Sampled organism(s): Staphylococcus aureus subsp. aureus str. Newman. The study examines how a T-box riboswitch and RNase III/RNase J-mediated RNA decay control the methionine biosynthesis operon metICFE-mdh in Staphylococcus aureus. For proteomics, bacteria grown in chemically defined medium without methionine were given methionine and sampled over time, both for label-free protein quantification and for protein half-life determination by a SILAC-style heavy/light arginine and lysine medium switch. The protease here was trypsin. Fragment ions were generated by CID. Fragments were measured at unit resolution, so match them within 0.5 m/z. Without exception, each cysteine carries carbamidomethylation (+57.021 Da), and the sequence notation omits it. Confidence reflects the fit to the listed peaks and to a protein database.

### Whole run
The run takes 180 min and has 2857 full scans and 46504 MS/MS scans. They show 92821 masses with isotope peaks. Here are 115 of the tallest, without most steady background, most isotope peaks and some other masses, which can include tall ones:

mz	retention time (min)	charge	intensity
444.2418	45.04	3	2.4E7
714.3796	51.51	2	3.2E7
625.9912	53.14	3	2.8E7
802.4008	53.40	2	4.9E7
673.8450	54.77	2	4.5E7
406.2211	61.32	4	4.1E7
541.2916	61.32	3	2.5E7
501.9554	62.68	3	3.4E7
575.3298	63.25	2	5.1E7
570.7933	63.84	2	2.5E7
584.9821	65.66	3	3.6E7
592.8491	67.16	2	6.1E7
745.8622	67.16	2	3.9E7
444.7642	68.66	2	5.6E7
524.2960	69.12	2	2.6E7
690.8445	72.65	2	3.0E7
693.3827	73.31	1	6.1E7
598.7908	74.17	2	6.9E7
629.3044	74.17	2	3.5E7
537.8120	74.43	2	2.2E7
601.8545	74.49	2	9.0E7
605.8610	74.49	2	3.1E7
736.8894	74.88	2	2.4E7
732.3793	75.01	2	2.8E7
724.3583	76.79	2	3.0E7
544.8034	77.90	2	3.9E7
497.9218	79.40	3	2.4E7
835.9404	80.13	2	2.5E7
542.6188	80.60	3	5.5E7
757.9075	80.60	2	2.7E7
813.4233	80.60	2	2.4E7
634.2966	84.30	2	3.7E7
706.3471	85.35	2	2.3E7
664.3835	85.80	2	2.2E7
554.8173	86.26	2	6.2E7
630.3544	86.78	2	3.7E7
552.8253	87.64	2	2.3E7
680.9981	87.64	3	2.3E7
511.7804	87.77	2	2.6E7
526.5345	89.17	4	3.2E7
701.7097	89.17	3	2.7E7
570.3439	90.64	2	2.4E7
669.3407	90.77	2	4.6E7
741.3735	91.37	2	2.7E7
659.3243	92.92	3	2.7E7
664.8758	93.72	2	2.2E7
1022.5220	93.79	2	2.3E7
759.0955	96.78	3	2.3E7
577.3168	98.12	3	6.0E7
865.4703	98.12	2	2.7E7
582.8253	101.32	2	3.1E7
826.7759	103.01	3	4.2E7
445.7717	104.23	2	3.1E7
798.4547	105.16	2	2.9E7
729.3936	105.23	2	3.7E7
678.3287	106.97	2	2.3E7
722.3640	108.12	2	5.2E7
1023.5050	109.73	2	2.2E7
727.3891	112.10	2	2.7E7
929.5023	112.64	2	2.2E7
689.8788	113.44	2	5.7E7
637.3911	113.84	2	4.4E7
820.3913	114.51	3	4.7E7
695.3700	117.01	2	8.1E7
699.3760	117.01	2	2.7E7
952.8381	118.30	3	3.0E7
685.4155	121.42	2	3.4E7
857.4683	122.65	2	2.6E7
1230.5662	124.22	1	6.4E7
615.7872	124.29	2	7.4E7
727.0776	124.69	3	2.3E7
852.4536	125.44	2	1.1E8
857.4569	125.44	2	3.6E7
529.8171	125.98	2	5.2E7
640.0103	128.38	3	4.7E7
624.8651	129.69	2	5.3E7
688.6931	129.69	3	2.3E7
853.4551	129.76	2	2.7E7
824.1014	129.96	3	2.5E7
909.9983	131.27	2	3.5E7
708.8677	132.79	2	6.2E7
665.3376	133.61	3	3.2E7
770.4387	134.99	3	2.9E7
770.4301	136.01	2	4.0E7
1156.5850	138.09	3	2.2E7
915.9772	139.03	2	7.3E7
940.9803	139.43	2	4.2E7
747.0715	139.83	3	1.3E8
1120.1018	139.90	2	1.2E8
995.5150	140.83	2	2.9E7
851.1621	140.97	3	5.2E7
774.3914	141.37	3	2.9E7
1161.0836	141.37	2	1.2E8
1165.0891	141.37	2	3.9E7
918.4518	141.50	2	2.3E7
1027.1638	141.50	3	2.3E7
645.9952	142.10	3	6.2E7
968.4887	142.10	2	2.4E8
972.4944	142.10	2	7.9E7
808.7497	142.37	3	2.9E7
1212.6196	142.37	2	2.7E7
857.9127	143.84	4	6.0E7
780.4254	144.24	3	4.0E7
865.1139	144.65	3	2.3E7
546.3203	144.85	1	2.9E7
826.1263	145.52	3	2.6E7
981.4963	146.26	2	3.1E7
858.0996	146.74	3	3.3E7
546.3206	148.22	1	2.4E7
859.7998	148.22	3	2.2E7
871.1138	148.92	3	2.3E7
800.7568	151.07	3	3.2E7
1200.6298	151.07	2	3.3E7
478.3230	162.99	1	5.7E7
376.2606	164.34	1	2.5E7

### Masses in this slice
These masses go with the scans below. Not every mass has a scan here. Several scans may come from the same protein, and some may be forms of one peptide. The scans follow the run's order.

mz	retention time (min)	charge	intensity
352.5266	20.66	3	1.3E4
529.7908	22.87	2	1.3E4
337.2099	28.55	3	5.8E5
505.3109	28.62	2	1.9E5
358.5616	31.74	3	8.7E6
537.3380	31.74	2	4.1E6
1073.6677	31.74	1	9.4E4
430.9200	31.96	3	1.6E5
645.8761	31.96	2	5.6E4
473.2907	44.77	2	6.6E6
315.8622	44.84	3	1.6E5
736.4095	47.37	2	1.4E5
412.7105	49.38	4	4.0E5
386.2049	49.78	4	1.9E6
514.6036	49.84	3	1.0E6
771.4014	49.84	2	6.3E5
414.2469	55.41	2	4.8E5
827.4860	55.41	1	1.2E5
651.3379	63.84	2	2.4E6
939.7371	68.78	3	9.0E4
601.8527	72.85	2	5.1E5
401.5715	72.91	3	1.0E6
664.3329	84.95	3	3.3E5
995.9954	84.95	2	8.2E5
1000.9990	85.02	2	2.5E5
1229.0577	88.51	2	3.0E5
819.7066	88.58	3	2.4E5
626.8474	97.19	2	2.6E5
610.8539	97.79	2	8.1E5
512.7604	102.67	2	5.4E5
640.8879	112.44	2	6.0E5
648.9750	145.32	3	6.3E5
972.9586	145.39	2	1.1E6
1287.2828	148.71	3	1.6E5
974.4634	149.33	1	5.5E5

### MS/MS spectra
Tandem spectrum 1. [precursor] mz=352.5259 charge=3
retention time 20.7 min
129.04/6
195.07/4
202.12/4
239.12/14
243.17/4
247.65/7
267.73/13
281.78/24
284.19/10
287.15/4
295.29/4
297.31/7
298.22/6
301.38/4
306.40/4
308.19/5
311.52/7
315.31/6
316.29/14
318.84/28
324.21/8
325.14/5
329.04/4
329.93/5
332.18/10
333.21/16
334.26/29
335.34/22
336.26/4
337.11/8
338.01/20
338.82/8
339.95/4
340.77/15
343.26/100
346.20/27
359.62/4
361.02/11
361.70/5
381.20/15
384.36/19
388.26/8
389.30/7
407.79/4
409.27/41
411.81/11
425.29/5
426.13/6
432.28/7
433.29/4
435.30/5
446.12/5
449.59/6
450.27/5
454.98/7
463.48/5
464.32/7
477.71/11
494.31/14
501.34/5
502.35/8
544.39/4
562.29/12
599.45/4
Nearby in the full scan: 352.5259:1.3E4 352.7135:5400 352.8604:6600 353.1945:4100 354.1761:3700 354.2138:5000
Fragment matches: 381.20 [y3 +FSK] | 494.31 [y4 +I] | 247.65 [y4^2+] | 316.29 [y5^2+ +H] | 409.27 [y7^2+ +VS] | 477.71 [y8^2+ +H] | 239.12 [b2 +TH] | 425.29 [b4 +VS] | 562.29 [b5 +H] | 281.78 [b5^2+] | 411.81 [b7^2+ +IF]
Peptide candidates: {"THVSHIFSK": 0.99}
From: DNA-binding response regulator (NWMN_1740, A0A0H3K994)

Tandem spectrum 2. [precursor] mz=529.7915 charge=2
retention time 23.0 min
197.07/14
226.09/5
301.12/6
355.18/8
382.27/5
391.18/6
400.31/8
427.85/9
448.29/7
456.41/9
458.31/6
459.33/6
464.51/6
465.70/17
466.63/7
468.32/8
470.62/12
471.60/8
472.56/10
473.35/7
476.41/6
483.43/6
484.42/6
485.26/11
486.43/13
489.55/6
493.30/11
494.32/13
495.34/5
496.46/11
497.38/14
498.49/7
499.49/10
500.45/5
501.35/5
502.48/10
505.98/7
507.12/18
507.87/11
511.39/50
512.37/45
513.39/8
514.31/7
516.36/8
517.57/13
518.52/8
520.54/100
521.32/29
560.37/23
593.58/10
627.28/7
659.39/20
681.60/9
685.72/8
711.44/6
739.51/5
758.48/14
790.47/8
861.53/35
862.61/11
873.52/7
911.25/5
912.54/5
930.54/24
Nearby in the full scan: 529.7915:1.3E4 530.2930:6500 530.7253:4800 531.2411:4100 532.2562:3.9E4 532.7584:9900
Fragment matches: 459.33 [y3 +HFR] | 560.37 [y4 +T] | 659.39 [y5 +V] | 758.48 [y6 +V] | 873.52 [y7 +D] | 930.54 [y8 +G] | 465.70 [y8^2+] | 301.12 [b3 +KGD] | 400.31 [b4 +V] | 912.54 [y8-H2O] | 382.27 [b4-H2O] | 520.54 [precursor-H2O^2+]
Peptide candidates: {"KGDVVTHFR": 0.99}
From: 2-dehydropantoate 2-reductase (panE, A0A0H3KJ19)

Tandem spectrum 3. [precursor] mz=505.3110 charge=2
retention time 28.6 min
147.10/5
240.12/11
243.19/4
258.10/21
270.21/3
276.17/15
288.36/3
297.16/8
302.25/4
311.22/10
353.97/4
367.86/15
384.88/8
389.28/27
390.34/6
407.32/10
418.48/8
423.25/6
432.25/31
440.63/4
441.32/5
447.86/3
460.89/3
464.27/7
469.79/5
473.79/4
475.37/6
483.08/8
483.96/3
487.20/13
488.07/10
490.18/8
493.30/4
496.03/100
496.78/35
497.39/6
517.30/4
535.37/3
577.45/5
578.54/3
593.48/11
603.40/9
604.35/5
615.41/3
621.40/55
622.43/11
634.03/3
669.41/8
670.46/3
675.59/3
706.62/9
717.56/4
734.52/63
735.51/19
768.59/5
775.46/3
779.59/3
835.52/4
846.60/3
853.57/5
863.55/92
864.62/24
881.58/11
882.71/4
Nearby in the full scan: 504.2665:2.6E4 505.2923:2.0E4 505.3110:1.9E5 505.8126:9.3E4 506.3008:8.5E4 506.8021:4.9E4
Fragment matches: 147.10 [y1 +K] | 276.17 [y2 +E] | 603.40 [y5 +TIL] | 853.57 [y7 +LH] | 270.21 [b2 +RL] | 407.32 [b3 +H] | 621.40 [b5 +TI] | 311.22 [b5^2+] | 734.52 [b6 +L] | 367.86 [b6^2+] | 863.55 [b7 +E] | 432.25 [b7^2+] | 258.10 [y2-H2O] | 717.56 [b6-NH3] | 846.60 [b7-NH3] | 389.28 [y3 or b3-H2O] | 496.03 [precursor-H2O^2+] | 622.43 [b5 M+1] | 735.51 [b6 M+1] | 864.62 [b7 M+1]
Peptide candidates: {"RLHTILEK": 0.99}
From: ATP-dependent protease ATPase subunit HslU (hslU, A6QGF4)

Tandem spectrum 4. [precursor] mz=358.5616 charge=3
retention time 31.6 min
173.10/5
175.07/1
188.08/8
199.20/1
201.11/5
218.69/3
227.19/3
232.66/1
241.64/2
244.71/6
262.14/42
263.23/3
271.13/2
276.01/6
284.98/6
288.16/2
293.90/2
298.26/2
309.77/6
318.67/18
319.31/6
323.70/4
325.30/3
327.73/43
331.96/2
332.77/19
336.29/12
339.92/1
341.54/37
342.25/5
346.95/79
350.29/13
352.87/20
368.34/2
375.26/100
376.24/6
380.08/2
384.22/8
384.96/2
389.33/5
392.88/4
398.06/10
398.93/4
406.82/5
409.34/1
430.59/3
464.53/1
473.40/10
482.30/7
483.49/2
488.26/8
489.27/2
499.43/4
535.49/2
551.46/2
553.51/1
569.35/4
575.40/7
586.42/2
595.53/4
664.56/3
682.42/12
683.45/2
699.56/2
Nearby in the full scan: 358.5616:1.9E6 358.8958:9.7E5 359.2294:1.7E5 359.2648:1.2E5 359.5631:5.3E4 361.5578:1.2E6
Fragment matches: 262.14 [y2 +SR] | 375.26 [y3 +L] | 188.08 [y3^2+] | 488.26 [y4 +L] | 244.71 [y4^2+] | 575.40 [y5 +S] | 288.16 [y5^2+] | 473.40 [y8^2+ +KIE] | 499.43 [b4] | 586.42 [b5 +S] | 699.56 [b6 +L] | 350.29 [b6^2+] | 406.82 [b7^2+ +L] | 682.42 [b6-NH3] | 398.06 [b7-H2O^2+] | 342.25 [a3] | 376.24 [y3 M+1] | 489.27 [y4 M+1] | 683.45 [b6-NH3 M+1]
Peptide candidates: {"KKIESLLSR": 0.99}
From: Transcriptional regulator SarA (sarA, A6QES8)

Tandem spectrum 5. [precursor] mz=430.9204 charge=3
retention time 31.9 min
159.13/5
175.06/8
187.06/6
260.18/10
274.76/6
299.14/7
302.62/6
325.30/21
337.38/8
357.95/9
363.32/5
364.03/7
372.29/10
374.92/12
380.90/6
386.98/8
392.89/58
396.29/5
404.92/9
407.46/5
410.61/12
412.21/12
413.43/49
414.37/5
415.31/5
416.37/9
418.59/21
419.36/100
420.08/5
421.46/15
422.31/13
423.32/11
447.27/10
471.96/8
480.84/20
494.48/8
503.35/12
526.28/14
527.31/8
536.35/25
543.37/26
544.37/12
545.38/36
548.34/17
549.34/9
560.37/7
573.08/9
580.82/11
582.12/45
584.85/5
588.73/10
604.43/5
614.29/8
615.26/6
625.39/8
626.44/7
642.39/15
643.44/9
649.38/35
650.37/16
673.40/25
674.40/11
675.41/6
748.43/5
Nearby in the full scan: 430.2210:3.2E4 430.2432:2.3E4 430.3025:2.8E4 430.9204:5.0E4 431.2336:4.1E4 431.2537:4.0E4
Fragment matches: 447.27 [y4] | 548.34 [y5 +T] | 274.76 [y5^2+] | 649.38 [y6 +T] | 325.30 [y6^2+] | 748.43 [y7 +V] | 374.92 [y7^2+] | 582.12 [y11^2+] | 159.13 [b3^2+ +KGM] | 543.37 [b5 +LL] | 642.39 [b6 +V] | 372.29 [b7^2+ +T] | 299.14 [b3-H2O] | 412.21 [b4-H2O] | 526.28 [b5-NH3] | 573.08 [b11^2+ or y11-H2O^2+] | 544.37 [b5 M+1] | 549.34 [y5 M+1] | 650.37 [y6 M+1]
Peptide candidates: {"KGMLLVTTDGKK": 0.99}
From: Uncharacterized protein (NWMN_0585, A0A0H3KET4)

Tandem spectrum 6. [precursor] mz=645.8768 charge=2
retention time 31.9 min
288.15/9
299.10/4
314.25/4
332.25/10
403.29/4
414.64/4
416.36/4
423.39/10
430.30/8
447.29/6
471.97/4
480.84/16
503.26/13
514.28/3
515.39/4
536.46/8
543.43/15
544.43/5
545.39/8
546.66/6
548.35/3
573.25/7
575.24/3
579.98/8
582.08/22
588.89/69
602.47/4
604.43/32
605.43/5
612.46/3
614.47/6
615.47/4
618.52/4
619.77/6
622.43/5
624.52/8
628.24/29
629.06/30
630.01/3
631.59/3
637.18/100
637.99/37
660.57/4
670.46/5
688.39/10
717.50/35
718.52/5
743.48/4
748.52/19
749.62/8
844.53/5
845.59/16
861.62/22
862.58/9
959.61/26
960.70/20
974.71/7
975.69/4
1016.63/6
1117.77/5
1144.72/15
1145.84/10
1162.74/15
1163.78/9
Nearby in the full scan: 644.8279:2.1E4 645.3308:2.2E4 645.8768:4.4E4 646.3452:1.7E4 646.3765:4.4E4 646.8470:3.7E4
Same neutral mass as scan 5, at another charge and at about the same time. Recurring here: scan 5's b5, y4, y5, y7 and y11^2+.
Fragment matches: 332.25 [y3 +GKK] | 447.29 [y4 +D] | 548.35 [y5 +T] | 748.52 [y7 +VT] | 861.62 [y8 +L] | 974.71 [y9 +L] | 1162.74 [y11 +GM] | 582.08 [y11^2+] | 543.43 [b5] | 743.48 [b7 +VT] | 959.61 [b9 +TD] | 1016.63 [b10 +G] | 1144.72 [b11 +K] | 314.25 [y3-H2O] | 624.52 [b6-H2O] | 515.39 [a5] | 614.47 [a6] | 637.18 [precursor-H2O^2+] | 544.43 [b5 M+1] | 749.62 [y7 M+1] | 862.58 [y8 M+1] | 960.70 [b9 M+1] | 975.69 [y9 M+1] | 1145.84 [b11 M+1] | 1163.78 [y11 M+1]
Peptide candidates: {"KGMLLVTTDGKK": 0.99}
From: Uncharacterized protein (NWMN_0585, A0A0H3KET4)

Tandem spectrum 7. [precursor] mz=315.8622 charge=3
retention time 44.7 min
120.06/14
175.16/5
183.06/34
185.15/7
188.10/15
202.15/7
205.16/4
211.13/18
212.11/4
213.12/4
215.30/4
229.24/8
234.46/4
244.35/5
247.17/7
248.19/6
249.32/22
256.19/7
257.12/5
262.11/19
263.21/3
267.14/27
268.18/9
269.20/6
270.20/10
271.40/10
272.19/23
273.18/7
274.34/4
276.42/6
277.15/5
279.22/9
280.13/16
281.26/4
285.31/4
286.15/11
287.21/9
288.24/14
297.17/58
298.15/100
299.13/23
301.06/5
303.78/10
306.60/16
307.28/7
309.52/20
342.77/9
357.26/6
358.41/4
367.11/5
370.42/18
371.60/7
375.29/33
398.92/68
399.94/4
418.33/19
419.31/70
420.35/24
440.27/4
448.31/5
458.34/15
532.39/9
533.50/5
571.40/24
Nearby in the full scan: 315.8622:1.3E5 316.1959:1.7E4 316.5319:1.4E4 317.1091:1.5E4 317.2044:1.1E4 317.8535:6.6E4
Compared with scan 4, the neutral mass is about 128.10 Da lighter. Shared peaks include that scan's y2, y3 and y5^2+. Shifted by that mass, divided by the ion's charge: that scan's b5 to 458.34 (b4 here), b6 to 571.40 (b5 here), b6^2+ to 286.15 (b5^2+ here), b7^2+ to 342.77 (b6^2+ here).
Fragment matches: 175.16 [y1 +R] | 262.11 [y2 +S] | 375.29 [y3 +L] | 288.24 [y5^2+ +SL] | 458.34 [b4] | 571.40 [b5 +L] | 286.15 [b5^2+] | 342.77 [b6^2+ +L]
Peptide candidates: {"KIESLLSR": 0.90}
From: Transcriptional regulator SarA (sarA, A6QES8)

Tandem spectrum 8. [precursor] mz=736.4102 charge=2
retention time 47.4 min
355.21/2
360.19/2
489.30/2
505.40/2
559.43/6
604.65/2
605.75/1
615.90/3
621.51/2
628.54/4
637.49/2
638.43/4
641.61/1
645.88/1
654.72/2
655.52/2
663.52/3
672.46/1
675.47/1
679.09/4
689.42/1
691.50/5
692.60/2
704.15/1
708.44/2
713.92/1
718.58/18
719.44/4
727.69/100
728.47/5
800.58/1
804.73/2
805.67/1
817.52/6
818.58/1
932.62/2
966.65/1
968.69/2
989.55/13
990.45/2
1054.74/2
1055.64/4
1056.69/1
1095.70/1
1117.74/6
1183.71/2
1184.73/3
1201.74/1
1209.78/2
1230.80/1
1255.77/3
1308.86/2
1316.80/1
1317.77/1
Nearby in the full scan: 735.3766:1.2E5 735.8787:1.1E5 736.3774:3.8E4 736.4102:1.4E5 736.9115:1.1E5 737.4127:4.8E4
Fragment matches: 489.30 [y4] | 817.52 [y7 +QSL] | 932.62 [y8 +D] | 989.55 [y9 +G] | 1117.74 [y10 +K] | 559.43 [y10^2+] | 615.90 [y11^2+ +I] | 638.43 [b6-NH3] | 727.69 [precursor-H2O^2+] | 818.58 [y7 M+1] | 990.45 [y9 M+1]
Peptide candidates: {"QLIKGDQSLENVK": 0.99}
From: Uncharacterized protein (NWMN_0585, A0A0H3KET4)

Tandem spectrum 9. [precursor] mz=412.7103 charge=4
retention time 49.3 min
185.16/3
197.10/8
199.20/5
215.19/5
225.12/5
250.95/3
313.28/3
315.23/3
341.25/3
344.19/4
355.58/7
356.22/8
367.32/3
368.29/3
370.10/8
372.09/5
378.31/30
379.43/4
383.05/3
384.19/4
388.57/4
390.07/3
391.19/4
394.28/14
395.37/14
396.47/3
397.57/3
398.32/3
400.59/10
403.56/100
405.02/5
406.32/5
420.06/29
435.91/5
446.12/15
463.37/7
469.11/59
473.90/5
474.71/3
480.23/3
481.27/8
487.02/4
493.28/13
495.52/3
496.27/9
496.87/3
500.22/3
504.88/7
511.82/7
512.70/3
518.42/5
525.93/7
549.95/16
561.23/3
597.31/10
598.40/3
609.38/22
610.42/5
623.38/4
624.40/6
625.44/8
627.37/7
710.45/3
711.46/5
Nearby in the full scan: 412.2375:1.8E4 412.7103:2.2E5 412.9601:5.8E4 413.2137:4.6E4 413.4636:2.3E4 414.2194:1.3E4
Fragment matches: nothing assigned
Peptide candidates: no confident match

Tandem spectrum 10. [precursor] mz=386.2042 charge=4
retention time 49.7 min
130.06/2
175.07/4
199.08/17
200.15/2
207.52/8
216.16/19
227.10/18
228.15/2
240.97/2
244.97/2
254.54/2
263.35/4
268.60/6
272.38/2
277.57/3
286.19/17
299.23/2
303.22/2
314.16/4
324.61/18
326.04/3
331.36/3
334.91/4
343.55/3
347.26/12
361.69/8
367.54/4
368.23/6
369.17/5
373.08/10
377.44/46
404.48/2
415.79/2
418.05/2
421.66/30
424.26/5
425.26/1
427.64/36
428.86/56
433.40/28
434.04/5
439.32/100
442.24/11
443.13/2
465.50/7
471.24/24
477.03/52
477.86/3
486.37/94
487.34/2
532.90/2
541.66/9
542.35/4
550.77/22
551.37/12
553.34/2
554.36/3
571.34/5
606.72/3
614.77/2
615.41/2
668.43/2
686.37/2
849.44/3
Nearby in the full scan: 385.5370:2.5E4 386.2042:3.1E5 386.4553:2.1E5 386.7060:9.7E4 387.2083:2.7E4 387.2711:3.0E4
Fragment matches: 175.07 [y1 +R] | 216.16 [y3^2+ +KK] | 347.26 [y5^2+ +FD] | 428.86 [y6^2+ +Y] | 486.37 [y7^2+ +D] | 324.61 [y7^3+] | 550.77 [y8^2+ +E] | 439.32 [y10^3+ +SQ] | 477.03 [y11^3+ +L] | 227.10 [b2 +IL] | 314.16 [b3 +S] | 442.24 [b4 +Q] | 571.34 [b5 +E] | 686.37 [b6 +D] | 849.44 [b7 +Y] | 424.26 [b4-H2O] | 554.36 [b5-NH3] | 199.08 [a2] | 425.26 [b4-H2O M+1] | 443.13 [b4 M+1]
Peptide candidates: {"ILSQEDYFDKKR": 0.99}
From: Transcriptional regulator SarA (sarA, A6QES8)

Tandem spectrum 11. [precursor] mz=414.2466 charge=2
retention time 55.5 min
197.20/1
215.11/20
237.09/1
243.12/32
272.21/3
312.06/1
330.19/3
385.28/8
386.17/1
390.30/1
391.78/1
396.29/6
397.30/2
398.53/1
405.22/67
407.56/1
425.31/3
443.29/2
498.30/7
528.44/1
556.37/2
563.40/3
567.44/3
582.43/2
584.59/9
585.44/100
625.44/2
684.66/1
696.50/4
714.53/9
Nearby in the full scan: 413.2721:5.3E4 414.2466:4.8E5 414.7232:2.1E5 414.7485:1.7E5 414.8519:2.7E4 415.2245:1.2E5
Fragment matches: 272.21 [y2 +SR[Label:13C(6)15N(4)]] | 385.28 [y3 +L] | 498.30 [y4 +L] | 585.44 [y5 +S] | 714.53 [y6 +E] | 243.12 [b2 +IE] | 330.19 [b3 +S] | 443.29 [b4 +L] | 556.37 [b5 +L] | 567.44 [y5-H2O] | 696.50 [y6-H2O] | 425.31 [b4-H2O] | 215.11 [a2] | 405.22 [precursor-H2O^2+] | 386.17 [y3 M+1]
Peptide candidates: {"IESLLSR[Label:13C(6)15N(4)]": 0.99}
From: Transcriptional regulator SarA (sarA, A6QES8)

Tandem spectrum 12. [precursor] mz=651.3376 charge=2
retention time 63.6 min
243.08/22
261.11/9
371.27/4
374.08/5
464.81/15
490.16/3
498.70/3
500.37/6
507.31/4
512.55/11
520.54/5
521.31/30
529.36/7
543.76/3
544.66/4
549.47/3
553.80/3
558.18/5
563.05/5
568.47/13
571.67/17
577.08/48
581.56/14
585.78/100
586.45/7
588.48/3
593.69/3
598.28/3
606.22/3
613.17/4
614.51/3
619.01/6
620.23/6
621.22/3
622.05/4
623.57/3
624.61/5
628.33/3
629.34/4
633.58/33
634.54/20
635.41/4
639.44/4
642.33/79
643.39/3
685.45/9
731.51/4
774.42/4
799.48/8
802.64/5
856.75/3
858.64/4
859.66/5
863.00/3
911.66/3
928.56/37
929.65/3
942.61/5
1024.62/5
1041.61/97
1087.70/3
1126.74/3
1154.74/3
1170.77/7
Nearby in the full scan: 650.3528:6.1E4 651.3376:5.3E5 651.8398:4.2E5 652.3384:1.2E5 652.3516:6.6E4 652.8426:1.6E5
Fragment matches: 261.11 [y2 +EL] | 731.51 [y6] | 371.27 [b3 +RIT] | 500.37 [b4 +E] | 685.45 [b6 +AN] | 799.48 [b7 +N] | 928.56 [b8 +E] | 464.81 [b8^2+] | 1041.61 [b9 +I] | 521.31 [b9^2+] | 1170.77 [b10 +E] | 585.78 [b10^2+] | 1024.62 [b9-NH3] | 512.55 [b9-H2O^2+] | 642.33 [precursor-H2O^2+] | 929.65 [b8 M+1]
Peptide candidates: {"RITEANNEIEL": 0.99}
From: Transcriptional regulator SarA (sarA, A6QES8)

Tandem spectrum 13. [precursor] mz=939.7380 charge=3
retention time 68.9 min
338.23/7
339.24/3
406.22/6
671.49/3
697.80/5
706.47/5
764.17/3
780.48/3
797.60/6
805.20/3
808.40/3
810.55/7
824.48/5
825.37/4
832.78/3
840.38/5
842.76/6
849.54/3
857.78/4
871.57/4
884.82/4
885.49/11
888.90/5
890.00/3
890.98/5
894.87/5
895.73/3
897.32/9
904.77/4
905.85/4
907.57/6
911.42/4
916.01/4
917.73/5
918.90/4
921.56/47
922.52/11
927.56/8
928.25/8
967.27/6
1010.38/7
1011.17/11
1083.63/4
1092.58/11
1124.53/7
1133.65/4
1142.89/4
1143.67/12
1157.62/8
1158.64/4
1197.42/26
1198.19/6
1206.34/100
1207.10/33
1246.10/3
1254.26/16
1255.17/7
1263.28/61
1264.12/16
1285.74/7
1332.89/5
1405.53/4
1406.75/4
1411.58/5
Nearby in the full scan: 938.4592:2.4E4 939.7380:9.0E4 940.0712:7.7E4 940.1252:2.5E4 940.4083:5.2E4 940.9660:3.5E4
Fragment matches: 824.48 [y6] | 1124.53 [y8 +HY] | 1411.58 [y11 +GTE] | 706.47 [y11^2+] | 885.49 [y14^2+ +NED] | 1010.38 [y16^2+ +SY] | 1157.62 [y18^2+ +MY] | 1206.34 [y19^2+ +P] | 1263.28 [y20^2+ +N] | 406.22 [b3 +YKN] | 1405.53 [b11] | 1254.26 [y20-H2O^2+] | 1197.42 [y19-H2O^2+ or y19-NH3^2+] | 825.37 [y6 M+1]
Peptide candidates: {"YKNPMYSYNEDGTEHYYEFHTK at M+1": 0.98}
From: Uncharacterized protein (NWMN_0585, A0A0H3KET4)

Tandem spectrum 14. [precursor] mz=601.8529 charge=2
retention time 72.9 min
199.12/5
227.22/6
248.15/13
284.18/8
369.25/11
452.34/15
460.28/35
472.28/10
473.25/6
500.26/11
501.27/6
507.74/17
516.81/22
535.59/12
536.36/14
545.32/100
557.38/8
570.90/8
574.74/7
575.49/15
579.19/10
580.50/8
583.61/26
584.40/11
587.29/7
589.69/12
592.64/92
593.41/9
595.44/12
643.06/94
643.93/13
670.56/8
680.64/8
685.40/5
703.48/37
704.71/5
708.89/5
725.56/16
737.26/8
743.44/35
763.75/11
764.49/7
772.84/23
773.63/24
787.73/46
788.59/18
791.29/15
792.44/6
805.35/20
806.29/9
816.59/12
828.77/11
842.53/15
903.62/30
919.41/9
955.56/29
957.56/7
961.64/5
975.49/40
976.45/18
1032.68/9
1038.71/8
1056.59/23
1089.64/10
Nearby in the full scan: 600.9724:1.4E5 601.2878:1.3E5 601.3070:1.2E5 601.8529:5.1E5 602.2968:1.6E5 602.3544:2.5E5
Fragment matches: 248.15 [y2 +TK] | 460.28 [y4 +VL] | 575.49 [y5 +D] | 703.48 [y6 +K] | 816.59 [y7 +I] | 903.62 [y8 +S] | 452.34 [y8^2+] | 1032.68 [y9 +E] | 516.81 [y9^2+] | 1089.64 [y10 +G] | 545.32 [y10^2+] | 500.26 [b5] | 743.44 [b7 +KD] | 842.53 [b8 +V] | 955.56 [b9 +L] | 1056.59 [b10 +T] | 557.38 [y5-H2O] | 685.40 [y6-H2O] | 369.25 [b4-H2O] | 1038.71 [b10-H2O] | 472.28 [a5] | 592.64 [precursor-H2O^2+]
Peptide candidates: {"IGESIKDVLTK": 0.99}
From: Uncharacterized protein (NWMN_0585, A0A0H3KET4)

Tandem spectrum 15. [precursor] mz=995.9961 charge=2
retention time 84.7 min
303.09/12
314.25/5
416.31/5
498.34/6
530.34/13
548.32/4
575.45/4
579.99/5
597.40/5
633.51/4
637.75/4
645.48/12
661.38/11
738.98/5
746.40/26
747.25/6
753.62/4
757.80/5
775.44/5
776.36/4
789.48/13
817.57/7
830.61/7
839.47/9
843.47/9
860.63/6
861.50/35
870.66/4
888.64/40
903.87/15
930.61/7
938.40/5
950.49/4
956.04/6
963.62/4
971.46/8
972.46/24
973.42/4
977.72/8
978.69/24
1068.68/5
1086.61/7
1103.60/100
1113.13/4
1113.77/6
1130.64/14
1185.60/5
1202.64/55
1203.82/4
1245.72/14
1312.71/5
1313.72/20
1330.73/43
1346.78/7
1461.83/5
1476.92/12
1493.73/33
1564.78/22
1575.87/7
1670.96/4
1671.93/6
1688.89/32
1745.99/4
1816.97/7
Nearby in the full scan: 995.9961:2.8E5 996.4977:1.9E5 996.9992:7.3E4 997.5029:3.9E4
Fragment matches: 303.09 [y3 +GAR] | 416.31 [y4 +I] | 530.34 [y5 +N] | 645.48 [y6 +D] | 746.40 [y7 +T] | 861.50 [y8 +D] | 1103.60 [y10 +NQ] | 1202.64 [y11 +V] | 1330.73 [y12 +Q] | 1493.73 [y13 +Y] | 1564.78 [y14 +A] | 839.47 [y15^2+ +I] | 903.87 [y16^2+ +E] | 314.25 [b3 +LAE] | 498.34 [b5 +IA] | 661.38 [b6 +Y] | 789.48 [b7 +Q] | 888.64 [b8 +V] | 1130.64 [b10 +NQ] | 1245.72 [b11 +D] | 1346.78 [b12 +T] | 1461.83 [b13 +D] | 1575.87 [b14 +N] | 1688.89 [b15 +I] | 1745.99 [b16 +G] | 1816.97 [b17 +A] | 843.47 [y8-H2O] | 971.46 [y9-H2O] | 972.46 [y9-NH3] | 1086.61 [y10-NH3] | 1185.60 [y11-NH3] | 1312.71 [y12-H2O] | 1313.72 [y12-NH3] | 830.61 [y15-H2O^2+] | 930.61 [y17-H2O^2+] | 870.66 [b8-H2O] | 1113.77 [b10-NH3] | 1670.96 [b15-H2O] | 1671.93 [b15-NH3] | 633.51 [a6] | 860.63 [a8] | 747.25 [y7 M+1] | 973.42 [y9-NH3 M+1] | 1203.82 [y11 M+1]
Peptide candidates: {"LAEIAYQVNQDTDNIGAR": 0.99}
From: ATP-dependent protease ATPase subunit HslU (hslU, A6QGF4)

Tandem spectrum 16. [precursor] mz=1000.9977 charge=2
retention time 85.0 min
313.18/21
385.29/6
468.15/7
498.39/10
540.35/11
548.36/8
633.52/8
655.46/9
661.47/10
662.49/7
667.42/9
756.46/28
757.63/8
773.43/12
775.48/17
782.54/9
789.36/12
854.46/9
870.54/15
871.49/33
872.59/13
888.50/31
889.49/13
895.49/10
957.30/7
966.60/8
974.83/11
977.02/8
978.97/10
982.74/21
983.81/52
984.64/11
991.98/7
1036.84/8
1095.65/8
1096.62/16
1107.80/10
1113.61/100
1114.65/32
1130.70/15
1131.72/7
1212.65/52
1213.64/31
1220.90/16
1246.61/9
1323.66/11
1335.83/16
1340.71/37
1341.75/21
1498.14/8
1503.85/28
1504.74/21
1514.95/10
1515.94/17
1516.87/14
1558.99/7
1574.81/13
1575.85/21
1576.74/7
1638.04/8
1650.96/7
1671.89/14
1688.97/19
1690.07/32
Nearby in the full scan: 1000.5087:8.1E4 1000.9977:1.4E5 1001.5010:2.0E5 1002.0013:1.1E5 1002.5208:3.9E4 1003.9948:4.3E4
Compared with scan 15, the neutral mass is about 10.00 Da heavier. The peaks in common include scan 15's b5, b6, b7, b8, b10, b14 and b15. Moved by the same mass: scan 15's y3 to 313.18, y5 to 540.35, y6 to 655.46, y7 to 756.46, y8 to 871.49.
Fragment matches: 313.18 [y3 +GAR[Label:13C(6)15N(4)]] | 540.35 [y5 +NI] | 655.46 [y6 +D] | 756.46 [y7 +T] | 871.49 [y8 +D] | 1113.61 [y10 +NQ] | 1212.65 [y11 +V] | 1340.71 [y12 +Q] | 1503.85 [y13 +Y] | 1574.81 [y14 +A] | 498.39 [b5] | 661.47 [b6 +Y] | 789.36 [b7 +Q] | 888.50 [b8 +V] | 1130.70 [b10 +NQ] | 1575.85 [b14] | 1688.97 [b15 +I] | 854.46 [y8-NH3] | 1095.65 [y10-H2O] | 1096.62 [y10-NH3] | 548.36 [y10-H2O^2+] | 1323.66 [y12-NH3] | 870.54 [b8-H2O] | 1671.89 [b15-NH3] | 633.52 [a6] | 991.98 [precursor-H2O^2+] | 757.63 [y7 M+1] | 872.59 [y8 M+1] | 889.49 [b8 M+1] | 1114.65 [y10 M+1] | 1131.72 [b10 M+1] | 1213.64 [y11 M+1] | 1341.75 [y12 M+1] | 1504.74 [y13 M+1] | 1576.74 [b14 M+1]
Peptide candidates: {"LAEIAYQVNQDTDNIGAR[Label:13C(6)15N(4)]": 0.99}
From: ATP-dependent protease ATPase subunit HslU (hslU, A6QGF4)

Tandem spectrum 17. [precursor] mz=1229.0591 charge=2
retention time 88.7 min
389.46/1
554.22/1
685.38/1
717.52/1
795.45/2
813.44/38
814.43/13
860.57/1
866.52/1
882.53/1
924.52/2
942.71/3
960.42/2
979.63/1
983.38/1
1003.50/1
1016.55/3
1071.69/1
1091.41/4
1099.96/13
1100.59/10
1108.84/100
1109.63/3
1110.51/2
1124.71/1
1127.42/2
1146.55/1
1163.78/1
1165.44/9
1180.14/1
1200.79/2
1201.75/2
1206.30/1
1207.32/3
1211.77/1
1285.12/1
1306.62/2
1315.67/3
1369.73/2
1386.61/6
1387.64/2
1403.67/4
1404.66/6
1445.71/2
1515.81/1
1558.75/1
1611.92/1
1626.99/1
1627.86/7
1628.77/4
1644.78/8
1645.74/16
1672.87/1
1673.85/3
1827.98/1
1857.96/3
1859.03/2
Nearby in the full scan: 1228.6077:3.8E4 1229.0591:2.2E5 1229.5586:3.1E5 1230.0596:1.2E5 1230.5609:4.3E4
Fragment matches: 813.44 [y7] | 942.71 [y8 +E] | 1315.67 [y11 +DEE] | 1857.96 [y16] | 1108.84 [y19^2+ +PNF] | 1165.44 [y20^2+ +I] | 1386.61 [b13] | 1644.78 [b15 +EE] | 924.52 [y8-H2O] | 1369.73 [b13-NH3] | 1627.86 [b15-NH3] | 1099.96 [y19-H2O^2+ or y19-NH3^2+] | 814.43 [y7 M+1] | 1387.64 [b13 M+1] | 1628.77 [b15-NH3 M+1] | 1859.03 [y16 M+1]
Peptide candidates: {"GAIPNFGQNNEDEEEPPTEEIK": 0.99}
From: ATP-dependent protease ATPase subunit HslU (hslU, A6QGF4)

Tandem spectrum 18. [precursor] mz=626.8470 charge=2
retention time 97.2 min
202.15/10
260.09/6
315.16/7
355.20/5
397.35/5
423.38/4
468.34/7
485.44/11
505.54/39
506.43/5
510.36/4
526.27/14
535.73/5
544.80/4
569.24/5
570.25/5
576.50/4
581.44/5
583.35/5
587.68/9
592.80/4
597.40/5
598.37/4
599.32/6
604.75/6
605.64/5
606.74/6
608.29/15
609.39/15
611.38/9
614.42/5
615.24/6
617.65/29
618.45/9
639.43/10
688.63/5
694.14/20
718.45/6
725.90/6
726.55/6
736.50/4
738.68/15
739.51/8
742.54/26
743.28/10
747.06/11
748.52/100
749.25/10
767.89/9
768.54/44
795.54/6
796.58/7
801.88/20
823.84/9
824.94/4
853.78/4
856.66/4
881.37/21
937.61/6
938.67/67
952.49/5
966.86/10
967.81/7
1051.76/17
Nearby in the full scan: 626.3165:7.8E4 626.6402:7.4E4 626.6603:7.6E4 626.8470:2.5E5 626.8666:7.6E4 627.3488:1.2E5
Fragment matches: 397.35 [y3 +LEK[Label:13C(6)15N(2)]] | 510.36 [y4 +I] | 639.43 [y5 +E] | 768.54 [y6 +E] | 881.37 [y7 +I] | 938.67 [y8 +G] | 1051.76 [y9 +I] | 526.27 [y9^2+] | 202.15 [b2 +SN] | 315.16 [b3 +I] | 485.44 [b5 +GI] | 614.42 [b6 +E] | 743.28 [b7 +E] | 856.66 [b8 +I] | 355.20 [b4-NH3] | 468.34 [b5-NH3] | 597.40 [b6-NH3] | 726.55 [b7-NH3] | 952.49 [b9-NH3]
Peptide candidates: {"SNIGIEEILEK[Label:13C(6)15N(2)]": 0.99}
From: Elongation factor 4 (lepA, A6QHC7)

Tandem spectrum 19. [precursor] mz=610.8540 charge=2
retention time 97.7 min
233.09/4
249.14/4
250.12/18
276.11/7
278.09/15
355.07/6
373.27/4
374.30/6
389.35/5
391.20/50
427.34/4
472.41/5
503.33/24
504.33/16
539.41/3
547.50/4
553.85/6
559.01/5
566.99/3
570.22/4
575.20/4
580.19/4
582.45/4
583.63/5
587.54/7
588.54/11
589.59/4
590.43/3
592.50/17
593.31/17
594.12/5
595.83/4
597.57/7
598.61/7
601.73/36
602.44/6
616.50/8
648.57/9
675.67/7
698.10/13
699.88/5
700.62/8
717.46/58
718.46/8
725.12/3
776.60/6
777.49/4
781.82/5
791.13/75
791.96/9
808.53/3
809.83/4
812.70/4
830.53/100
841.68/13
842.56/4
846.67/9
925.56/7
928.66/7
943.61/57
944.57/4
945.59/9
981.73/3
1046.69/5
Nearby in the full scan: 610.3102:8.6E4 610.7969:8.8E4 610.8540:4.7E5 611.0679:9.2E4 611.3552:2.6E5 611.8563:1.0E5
Fragment matches: 276.11 [y2 +TR] | 389.35 [y3 +L] | 503.33 [y4 +N] | 616.50 [y5 +L] | 717.46 [y6 +T] | 830.53 [y7 +L] | 943.61 [y8 +I] | 472.41 [y8^2+] | 553.85 [y9^2+ +Y] | 278.09 [b2 +NY] | 391.20 [b3 +I] | 504.33 [b4 +L] | 718.46 [b6 +TL] | 945.59 [b8 +NL] | 1046.69 [b9 +T] | 925.56 [y8-H2O] | 373.27 [b3-H2O] | 374.30 [b3-NH3] | 250.12 [a2] | 601.73 [precursor-H2O^2+] | 944.57 [y8 M+1]
Peptide candidates: {"NYILTLNLTR": 0.99}
From: Sigma factor sigB regulation protein (rsbU, A0A0H3KE27)

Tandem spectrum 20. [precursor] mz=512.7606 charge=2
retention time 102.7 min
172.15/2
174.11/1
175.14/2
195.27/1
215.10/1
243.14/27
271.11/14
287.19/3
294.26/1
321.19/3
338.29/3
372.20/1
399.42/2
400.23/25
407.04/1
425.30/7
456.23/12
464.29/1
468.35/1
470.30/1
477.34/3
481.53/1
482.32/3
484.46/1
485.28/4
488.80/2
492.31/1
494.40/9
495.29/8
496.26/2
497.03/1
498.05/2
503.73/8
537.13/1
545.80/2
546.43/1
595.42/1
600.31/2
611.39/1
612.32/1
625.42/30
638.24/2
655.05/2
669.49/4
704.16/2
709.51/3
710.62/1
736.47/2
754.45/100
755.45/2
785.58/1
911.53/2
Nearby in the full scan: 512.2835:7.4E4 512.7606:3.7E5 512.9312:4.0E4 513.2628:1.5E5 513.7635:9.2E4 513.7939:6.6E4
Fragment matches: 425.30 [y3 +MFK] | 625.42 [y5 +EA] | 456.23 [y8^2+ +ALT] | 400.23 [b4] | 709.51 [y6-NH3] | 271.11 [a3] | 503.73 [precursor-H2O^2+] | 710.62 [y6-NH3 M+1]
Peptide candidates: {"NALTEAMFK": 0.45}
From: Uncharacterized protein (NCTC10702_03029, A0A380EK73), if the peptide is right

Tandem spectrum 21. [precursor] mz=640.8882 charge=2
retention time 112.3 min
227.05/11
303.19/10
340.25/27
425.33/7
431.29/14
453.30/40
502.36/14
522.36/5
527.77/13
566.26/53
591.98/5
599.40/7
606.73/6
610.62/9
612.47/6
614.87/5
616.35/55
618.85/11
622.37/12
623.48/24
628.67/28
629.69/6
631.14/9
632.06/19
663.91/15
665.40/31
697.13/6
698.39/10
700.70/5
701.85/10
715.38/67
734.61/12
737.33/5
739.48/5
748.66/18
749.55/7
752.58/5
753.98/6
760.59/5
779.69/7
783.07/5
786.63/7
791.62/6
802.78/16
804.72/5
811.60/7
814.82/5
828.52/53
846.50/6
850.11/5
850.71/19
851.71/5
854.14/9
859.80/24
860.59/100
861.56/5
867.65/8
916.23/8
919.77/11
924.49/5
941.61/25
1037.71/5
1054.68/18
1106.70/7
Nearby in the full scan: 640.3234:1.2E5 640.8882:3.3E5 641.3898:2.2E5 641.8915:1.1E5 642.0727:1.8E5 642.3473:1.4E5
Fragment matches: 303.19 [y2 +QR] | 431.29 [y3 +Q] | 502.36 [y4 +A] | 616.35 [y5 +N] | 715.38 [y6 +V] | 828.52 [y7 +L] | 941.61 [y8 +I] | 1054.68 [y9 +L] | 527.77 [y9^2+] | 227.05 [b2 +[Delta:H(2)C(2)]-TV] | 340.25 [b3 +L] | 453.30 [b4 +I] | 566.26 [b5 +L] | 665.40 [b6 +V] | 850.71 [b8 +NA] | 1106.70 [b10 +QQ] | 599.40 [y5-NH3] | 698.39 [y6-NH3] | 924.49 [y8-NH3] | 1037.71 [y9-NH3] | 425.33 [a4] | 632.06 [precursor-H2O^2+] | 851.71 [b8 M+1]
Peptide candidates: {"[Delta:H(2)C(2)]-TVLILVNAQQR": 0.90}
From: Transcriptional regulator SarA (sarA, A6QES8)

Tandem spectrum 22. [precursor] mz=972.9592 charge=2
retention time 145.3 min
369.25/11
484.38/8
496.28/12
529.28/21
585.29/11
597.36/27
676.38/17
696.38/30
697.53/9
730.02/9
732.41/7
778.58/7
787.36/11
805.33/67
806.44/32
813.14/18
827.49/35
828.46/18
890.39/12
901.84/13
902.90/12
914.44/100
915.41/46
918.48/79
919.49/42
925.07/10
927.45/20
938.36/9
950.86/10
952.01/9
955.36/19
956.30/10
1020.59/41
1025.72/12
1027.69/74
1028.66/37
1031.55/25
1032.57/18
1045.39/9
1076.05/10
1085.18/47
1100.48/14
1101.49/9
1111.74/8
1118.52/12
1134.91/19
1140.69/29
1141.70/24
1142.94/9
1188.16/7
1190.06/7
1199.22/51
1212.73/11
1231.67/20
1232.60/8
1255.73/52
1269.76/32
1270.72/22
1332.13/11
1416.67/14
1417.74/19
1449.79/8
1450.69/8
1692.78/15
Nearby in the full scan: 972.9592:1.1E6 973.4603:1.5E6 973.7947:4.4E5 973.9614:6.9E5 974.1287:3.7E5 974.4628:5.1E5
Fragment matches: 496.28 [y4] | 597.36 [y5 +T] | 696.38 [y6 +V] | 827.49 [y7 +M] | 914.44 [y8 +S] | 1027.69 [y9 +L] | 1140.69 [y10 +L] | 1269.76 [y11 +E] | 1416.67 [y12 +F] | 369.25 [b3 +[Delta:H(2)C(2)]-IND] | 529.28 [b4 +C] | 676.38 [b5 +F] | 805.33 [b6 +E] | 918.48 [b7 +L] | 1031.55 [b8 +L] | 1118.52 [b9 +S] | 1449.79 [b12 +MVT] | 787.36 [b6-H2O] | 1100.48 [b9-H2O] | 1231.67 [b10-H2O] | 890.39 [a7] | 697.53 [y6 M+1] | 806.44 [b6 M+1] | 828.46 [y7 M+1] | 915.41 [y8 M+1] | 919.49 [b7 M+1] | 1028.66 [y9 M+1] | 1032.57 [b8 M+1] | 1101.49 [b9-H2O M+1] | 1141.70 [y10 M+1] | 1270.72 [y11 M+1] | 1450.69 [b12 M+1]
Peptide candidates: {"[Delta:H(2)C(2)]-INDCFELLSMVTYADK": 0.85}
From: Transcriptional regulator SarA (sarA, A6QES8)

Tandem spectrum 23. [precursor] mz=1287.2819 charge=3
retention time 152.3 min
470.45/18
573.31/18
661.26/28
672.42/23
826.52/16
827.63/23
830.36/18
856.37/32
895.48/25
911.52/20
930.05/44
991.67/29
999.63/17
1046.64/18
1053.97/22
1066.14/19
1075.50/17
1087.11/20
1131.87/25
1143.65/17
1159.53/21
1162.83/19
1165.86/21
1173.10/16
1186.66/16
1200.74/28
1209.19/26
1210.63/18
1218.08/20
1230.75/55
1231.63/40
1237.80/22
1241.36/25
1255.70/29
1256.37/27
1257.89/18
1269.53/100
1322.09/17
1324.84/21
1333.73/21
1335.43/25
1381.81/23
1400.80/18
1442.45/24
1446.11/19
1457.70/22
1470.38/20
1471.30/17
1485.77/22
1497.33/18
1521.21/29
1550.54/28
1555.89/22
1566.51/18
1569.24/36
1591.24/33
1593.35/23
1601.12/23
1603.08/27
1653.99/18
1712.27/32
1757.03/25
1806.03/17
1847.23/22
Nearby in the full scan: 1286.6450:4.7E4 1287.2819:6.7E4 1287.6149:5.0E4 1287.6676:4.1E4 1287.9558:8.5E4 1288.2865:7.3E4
Fragment matches: nothing assigned
Peptide candidates: unknown

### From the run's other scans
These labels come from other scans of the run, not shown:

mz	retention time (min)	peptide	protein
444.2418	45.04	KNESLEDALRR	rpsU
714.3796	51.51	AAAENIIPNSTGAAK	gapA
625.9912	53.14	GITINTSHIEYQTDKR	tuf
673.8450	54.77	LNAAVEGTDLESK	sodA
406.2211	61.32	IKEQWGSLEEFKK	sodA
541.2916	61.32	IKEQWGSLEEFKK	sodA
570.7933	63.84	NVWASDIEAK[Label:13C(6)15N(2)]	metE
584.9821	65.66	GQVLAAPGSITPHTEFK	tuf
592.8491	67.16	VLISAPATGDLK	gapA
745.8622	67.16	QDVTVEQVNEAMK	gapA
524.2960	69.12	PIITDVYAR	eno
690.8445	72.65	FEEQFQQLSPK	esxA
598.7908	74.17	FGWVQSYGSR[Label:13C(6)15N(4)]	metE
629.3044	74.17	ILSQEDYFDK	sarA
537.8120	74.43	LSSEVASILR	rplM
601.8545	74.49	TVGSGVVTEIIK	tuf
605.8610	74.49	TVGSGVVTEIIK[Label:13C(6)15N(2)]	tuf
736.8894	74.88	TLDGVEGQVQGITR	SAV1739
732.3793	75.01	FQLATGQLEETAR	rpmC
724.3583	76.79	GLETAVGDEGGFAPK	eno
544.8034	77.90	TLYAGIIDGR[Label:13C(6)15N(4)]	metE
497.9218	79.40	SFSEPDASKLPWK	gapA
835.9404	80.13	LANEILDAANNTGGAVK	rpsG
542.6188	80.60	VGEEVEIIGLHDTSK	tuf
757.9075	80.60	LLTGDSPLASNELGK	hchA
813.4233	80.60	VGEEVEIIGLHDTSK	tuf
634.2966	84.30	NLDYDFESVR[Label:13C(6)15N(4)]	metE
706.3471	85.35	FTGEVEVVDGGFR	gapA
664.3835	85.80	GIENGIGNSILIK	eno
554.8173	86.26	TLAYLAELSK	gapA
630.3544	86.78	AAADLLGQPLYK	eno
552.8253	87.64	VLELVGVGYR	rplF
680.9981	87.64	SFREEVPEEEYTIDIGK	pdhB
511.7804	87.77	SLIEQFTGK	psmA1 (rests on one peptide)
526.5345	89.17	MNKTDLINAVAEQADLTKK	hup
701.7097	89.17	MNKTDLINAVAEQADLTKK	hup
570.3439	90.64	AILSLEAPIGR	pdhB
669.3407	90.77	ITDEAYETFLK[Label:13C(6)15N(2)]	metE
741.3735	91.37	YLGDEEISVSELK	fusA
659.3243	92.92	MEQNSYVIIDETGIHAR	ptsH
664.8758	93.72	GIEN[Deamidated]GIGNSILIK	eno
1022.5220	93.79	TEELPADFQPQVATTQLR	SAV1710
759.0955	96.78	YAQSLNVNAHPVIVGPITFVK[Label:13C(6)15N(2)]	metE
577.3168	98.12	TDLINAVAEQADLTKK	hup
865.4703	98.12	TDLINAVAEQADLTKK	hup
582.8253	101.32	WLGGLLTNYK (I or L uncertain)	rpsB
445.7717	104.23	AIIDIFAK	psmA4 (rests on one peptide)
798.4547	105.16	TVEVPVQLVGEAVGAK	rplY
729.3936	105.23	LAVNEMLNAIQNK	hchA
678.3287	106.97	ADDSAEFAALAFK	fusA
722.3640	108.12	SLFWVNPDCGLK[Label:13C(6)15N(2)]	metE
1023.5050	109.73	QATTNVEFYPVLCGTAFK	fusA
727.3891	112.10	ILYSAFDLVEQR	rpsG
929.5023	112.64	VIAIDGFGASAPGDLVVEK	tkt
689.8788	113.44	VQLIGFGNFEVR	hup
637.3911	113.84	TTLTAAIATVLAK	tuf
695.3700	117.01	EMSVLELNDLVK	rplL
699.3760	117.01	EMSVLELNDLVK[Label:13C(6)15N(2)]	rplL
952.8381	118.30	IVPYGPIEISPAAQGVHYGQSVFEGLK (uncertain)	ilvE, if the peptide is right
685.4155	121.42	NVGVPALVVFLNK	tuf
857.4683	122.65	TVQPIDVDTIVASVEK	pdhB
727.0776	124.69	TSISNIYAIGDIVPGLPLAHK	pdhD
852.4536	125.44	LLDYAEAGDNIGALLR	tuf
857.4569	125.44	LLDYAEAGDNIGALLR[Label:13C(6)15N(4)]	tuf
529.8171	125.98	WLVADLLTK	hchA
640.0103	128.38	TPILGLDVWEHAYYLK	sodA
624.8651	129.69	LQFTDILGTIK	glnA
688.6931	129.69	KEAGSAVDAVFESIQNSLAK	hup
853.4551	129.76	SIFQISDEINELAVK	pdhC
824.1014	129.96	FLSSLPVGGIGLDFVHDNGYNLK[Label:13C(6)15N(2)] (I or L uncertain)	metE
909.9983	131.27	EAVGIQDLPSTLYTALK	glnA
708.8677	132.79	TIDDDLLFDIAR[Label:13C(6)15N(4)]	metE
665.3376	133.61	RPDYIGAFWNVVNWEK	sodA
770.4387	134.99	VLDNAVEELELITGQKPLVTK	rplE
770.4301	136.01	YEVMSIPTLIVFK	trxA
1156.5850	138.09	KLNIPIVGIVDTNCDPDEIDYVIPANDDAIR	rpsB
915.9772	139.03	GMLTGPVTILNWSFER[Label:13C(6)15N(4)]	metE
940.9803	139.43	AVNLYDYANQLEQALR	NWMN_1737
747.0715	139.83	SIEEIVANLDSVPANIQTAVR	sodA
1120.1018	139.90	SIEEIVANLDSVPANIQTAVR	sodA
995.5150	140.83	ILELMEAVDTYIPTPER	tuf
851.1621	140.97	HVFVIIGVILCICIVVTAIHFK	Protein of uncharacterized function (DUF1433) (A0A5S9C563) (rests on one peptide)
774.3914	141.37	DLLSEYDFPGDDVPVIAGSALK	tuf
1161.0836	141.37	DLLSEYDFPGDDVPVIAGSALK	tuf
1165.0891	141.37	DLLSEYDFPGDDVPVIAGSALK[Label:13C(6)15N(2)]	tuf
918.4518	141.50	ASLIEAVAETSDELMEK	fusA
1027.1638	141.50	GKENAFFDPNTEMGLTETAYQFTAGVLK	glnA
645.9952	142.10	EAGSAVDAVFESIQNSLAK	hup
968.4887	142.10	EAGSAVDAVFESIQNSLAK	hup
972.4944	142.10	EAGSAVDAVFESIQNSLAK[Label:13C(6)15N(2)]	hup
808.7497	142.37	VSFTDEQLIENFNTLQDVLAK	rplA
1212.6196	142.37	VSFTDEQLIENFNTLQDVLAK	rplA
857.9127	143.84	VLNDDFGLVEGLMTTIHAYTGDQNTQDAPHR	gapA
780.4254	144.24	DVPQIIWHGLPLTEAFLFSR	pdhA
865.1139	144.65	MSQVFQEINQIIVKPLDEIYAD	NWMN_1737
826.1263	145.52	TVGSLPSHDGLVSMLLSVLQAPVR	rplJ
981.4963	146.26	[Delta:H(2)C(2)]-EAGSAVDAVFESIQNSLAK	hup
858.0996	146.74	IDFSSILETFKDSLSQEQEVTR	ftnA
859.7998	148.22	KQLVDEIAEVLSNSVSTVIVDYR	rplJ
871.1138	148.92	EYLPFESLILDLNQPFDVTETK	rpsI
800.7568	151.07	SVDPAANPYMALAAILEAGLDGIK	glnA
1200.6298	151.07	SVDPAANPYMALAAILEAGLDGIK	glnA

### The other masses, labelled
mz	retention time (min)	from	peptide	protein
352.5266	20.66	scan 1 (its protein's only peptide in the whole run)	THVSHIFSK	DNA-binding response regulator (A0A0H3K994) (rests on one peptide)
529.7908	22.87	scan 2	KGDVVTHFR	panE
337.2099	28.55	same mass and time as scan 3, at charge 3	RLHTILEK	hslU
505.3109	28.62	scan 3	RLHTILEK	hslU
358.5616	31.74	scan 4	KKIESLLSR	sarA
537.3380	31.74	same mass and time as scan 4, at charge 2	KKIESLLSR	sarA
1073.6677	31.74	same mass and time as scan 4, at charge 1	KKIESLLSR	sarA
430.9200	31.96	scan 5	KGMLLVTTDGKK	Uncharacterized protein (A0A0H3KET4)
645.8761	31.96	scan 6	KGMLLVTTDGKK	Uncharacterized protein (A0A0H3KET4)
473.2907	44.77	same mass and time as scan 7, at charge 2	KIESLLSR	sarA
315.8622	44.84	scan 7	KIESLLSR	sarA
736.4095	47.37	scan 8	QLIKGDQSLENVK	Uncharacterized protein (A0A0H3KET4)
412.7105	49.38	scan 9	unknown	-
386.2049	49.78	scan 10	ILSQEDYFDKKR	sarA
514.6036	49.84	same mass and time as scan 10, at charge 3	ILSQEDYFDKKR	sarA
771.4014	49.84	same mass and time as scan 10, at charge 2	ILSQEDYFDKKR	sarA
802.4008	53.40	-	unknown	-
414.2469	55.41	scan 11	IESLLSR[Label:13C(6)15N(4)]	sarA
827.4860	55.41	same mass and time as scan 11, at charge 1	IESLLSR[Label:13C(6)15N(4)]	sarA
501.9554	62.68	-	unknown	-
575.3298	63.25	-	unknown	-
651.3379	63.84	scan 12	RITEANNEIEL	sarA
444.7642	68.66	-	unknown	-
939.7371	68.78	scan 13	YKNPMYSYNEDGTEHYYEFHTK at M+1	Uncharacterized protein (A0A0H3KET4)
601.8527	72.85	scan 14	IGESIKDVLTK	Uncharacterized protein (A0A0H3KET4)
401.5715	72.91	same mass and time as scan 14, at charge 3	IGESIKDVLTK	Uncharacterized protein (A0A0H3KET4)
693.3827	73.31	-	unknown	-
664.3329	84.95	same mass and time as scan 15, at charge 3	LAEIAYQVNQDTDNIGAR	hslU
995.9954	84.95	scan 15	LAEIAYQVNQDTDNIGAR	hslU
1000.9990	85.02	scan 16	LAEIAYQVNQDTDNIGAR[Label:13C(6)15N(4)]	hslU
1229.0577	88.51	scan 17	GAIPNFGQNNEDEEEPPTEEIK	hslU
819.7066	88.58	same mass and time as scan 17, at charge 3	GAIPNFGQNNEDEEEPPTEEIK	hslU
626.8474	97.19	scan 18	SNIGIEEILEK[Label:13C(6)15N(2)]	lepA
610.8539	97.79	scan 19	NYILTLNLTR	rsbU
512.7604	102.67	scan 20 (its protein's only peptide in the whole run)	NALTEAMFK (only a guess)	Uncharacterized protein (A0A380EK73), if the peptide is right (rests on one peptide)
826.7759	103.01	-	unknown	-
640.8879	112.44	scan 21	[Delta:H(2)C(2)]-TVLILVNAQQR	sarA
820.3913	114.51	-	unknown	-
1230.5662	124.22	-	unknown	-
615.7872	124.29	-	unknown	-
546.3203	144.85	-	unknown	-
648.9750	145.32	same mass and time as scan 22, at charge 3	[Delta:H(2)C(2)]-INDCFELLSMVTYADK	sarA
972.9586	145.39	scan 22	[Delta:H(2)C(2)]-INDCFELLSMVTYADK	sarA
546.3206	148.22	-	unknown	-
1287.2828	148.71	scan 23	unknown	-
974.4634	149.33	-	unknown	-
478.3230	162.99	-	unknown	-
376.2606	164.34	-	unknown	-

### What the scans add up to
- Scans 3, 15, 16 and 17: 3 peptides of ATP-dependent protease ATPase subunit HslU (hslU, A6QGF4). These scans cover residues 160-181 and 400-425 of its 467 residues.
- Scans 4, 7, 10, 11, 12, 21 and 22: 7 peptides of Transcriptional regulator SarA (sarA, A6QES8). These scans cover residues 6-21, 73-84, 91-110 and 114-124 of its 124 residues.
- Scans 5, 6, 8, 13 and 14: 4 peptides of Uncharacterized protein (NWMN_0585, A0A0H3KET4). These scans cover residues 38-95 of its 168 residues.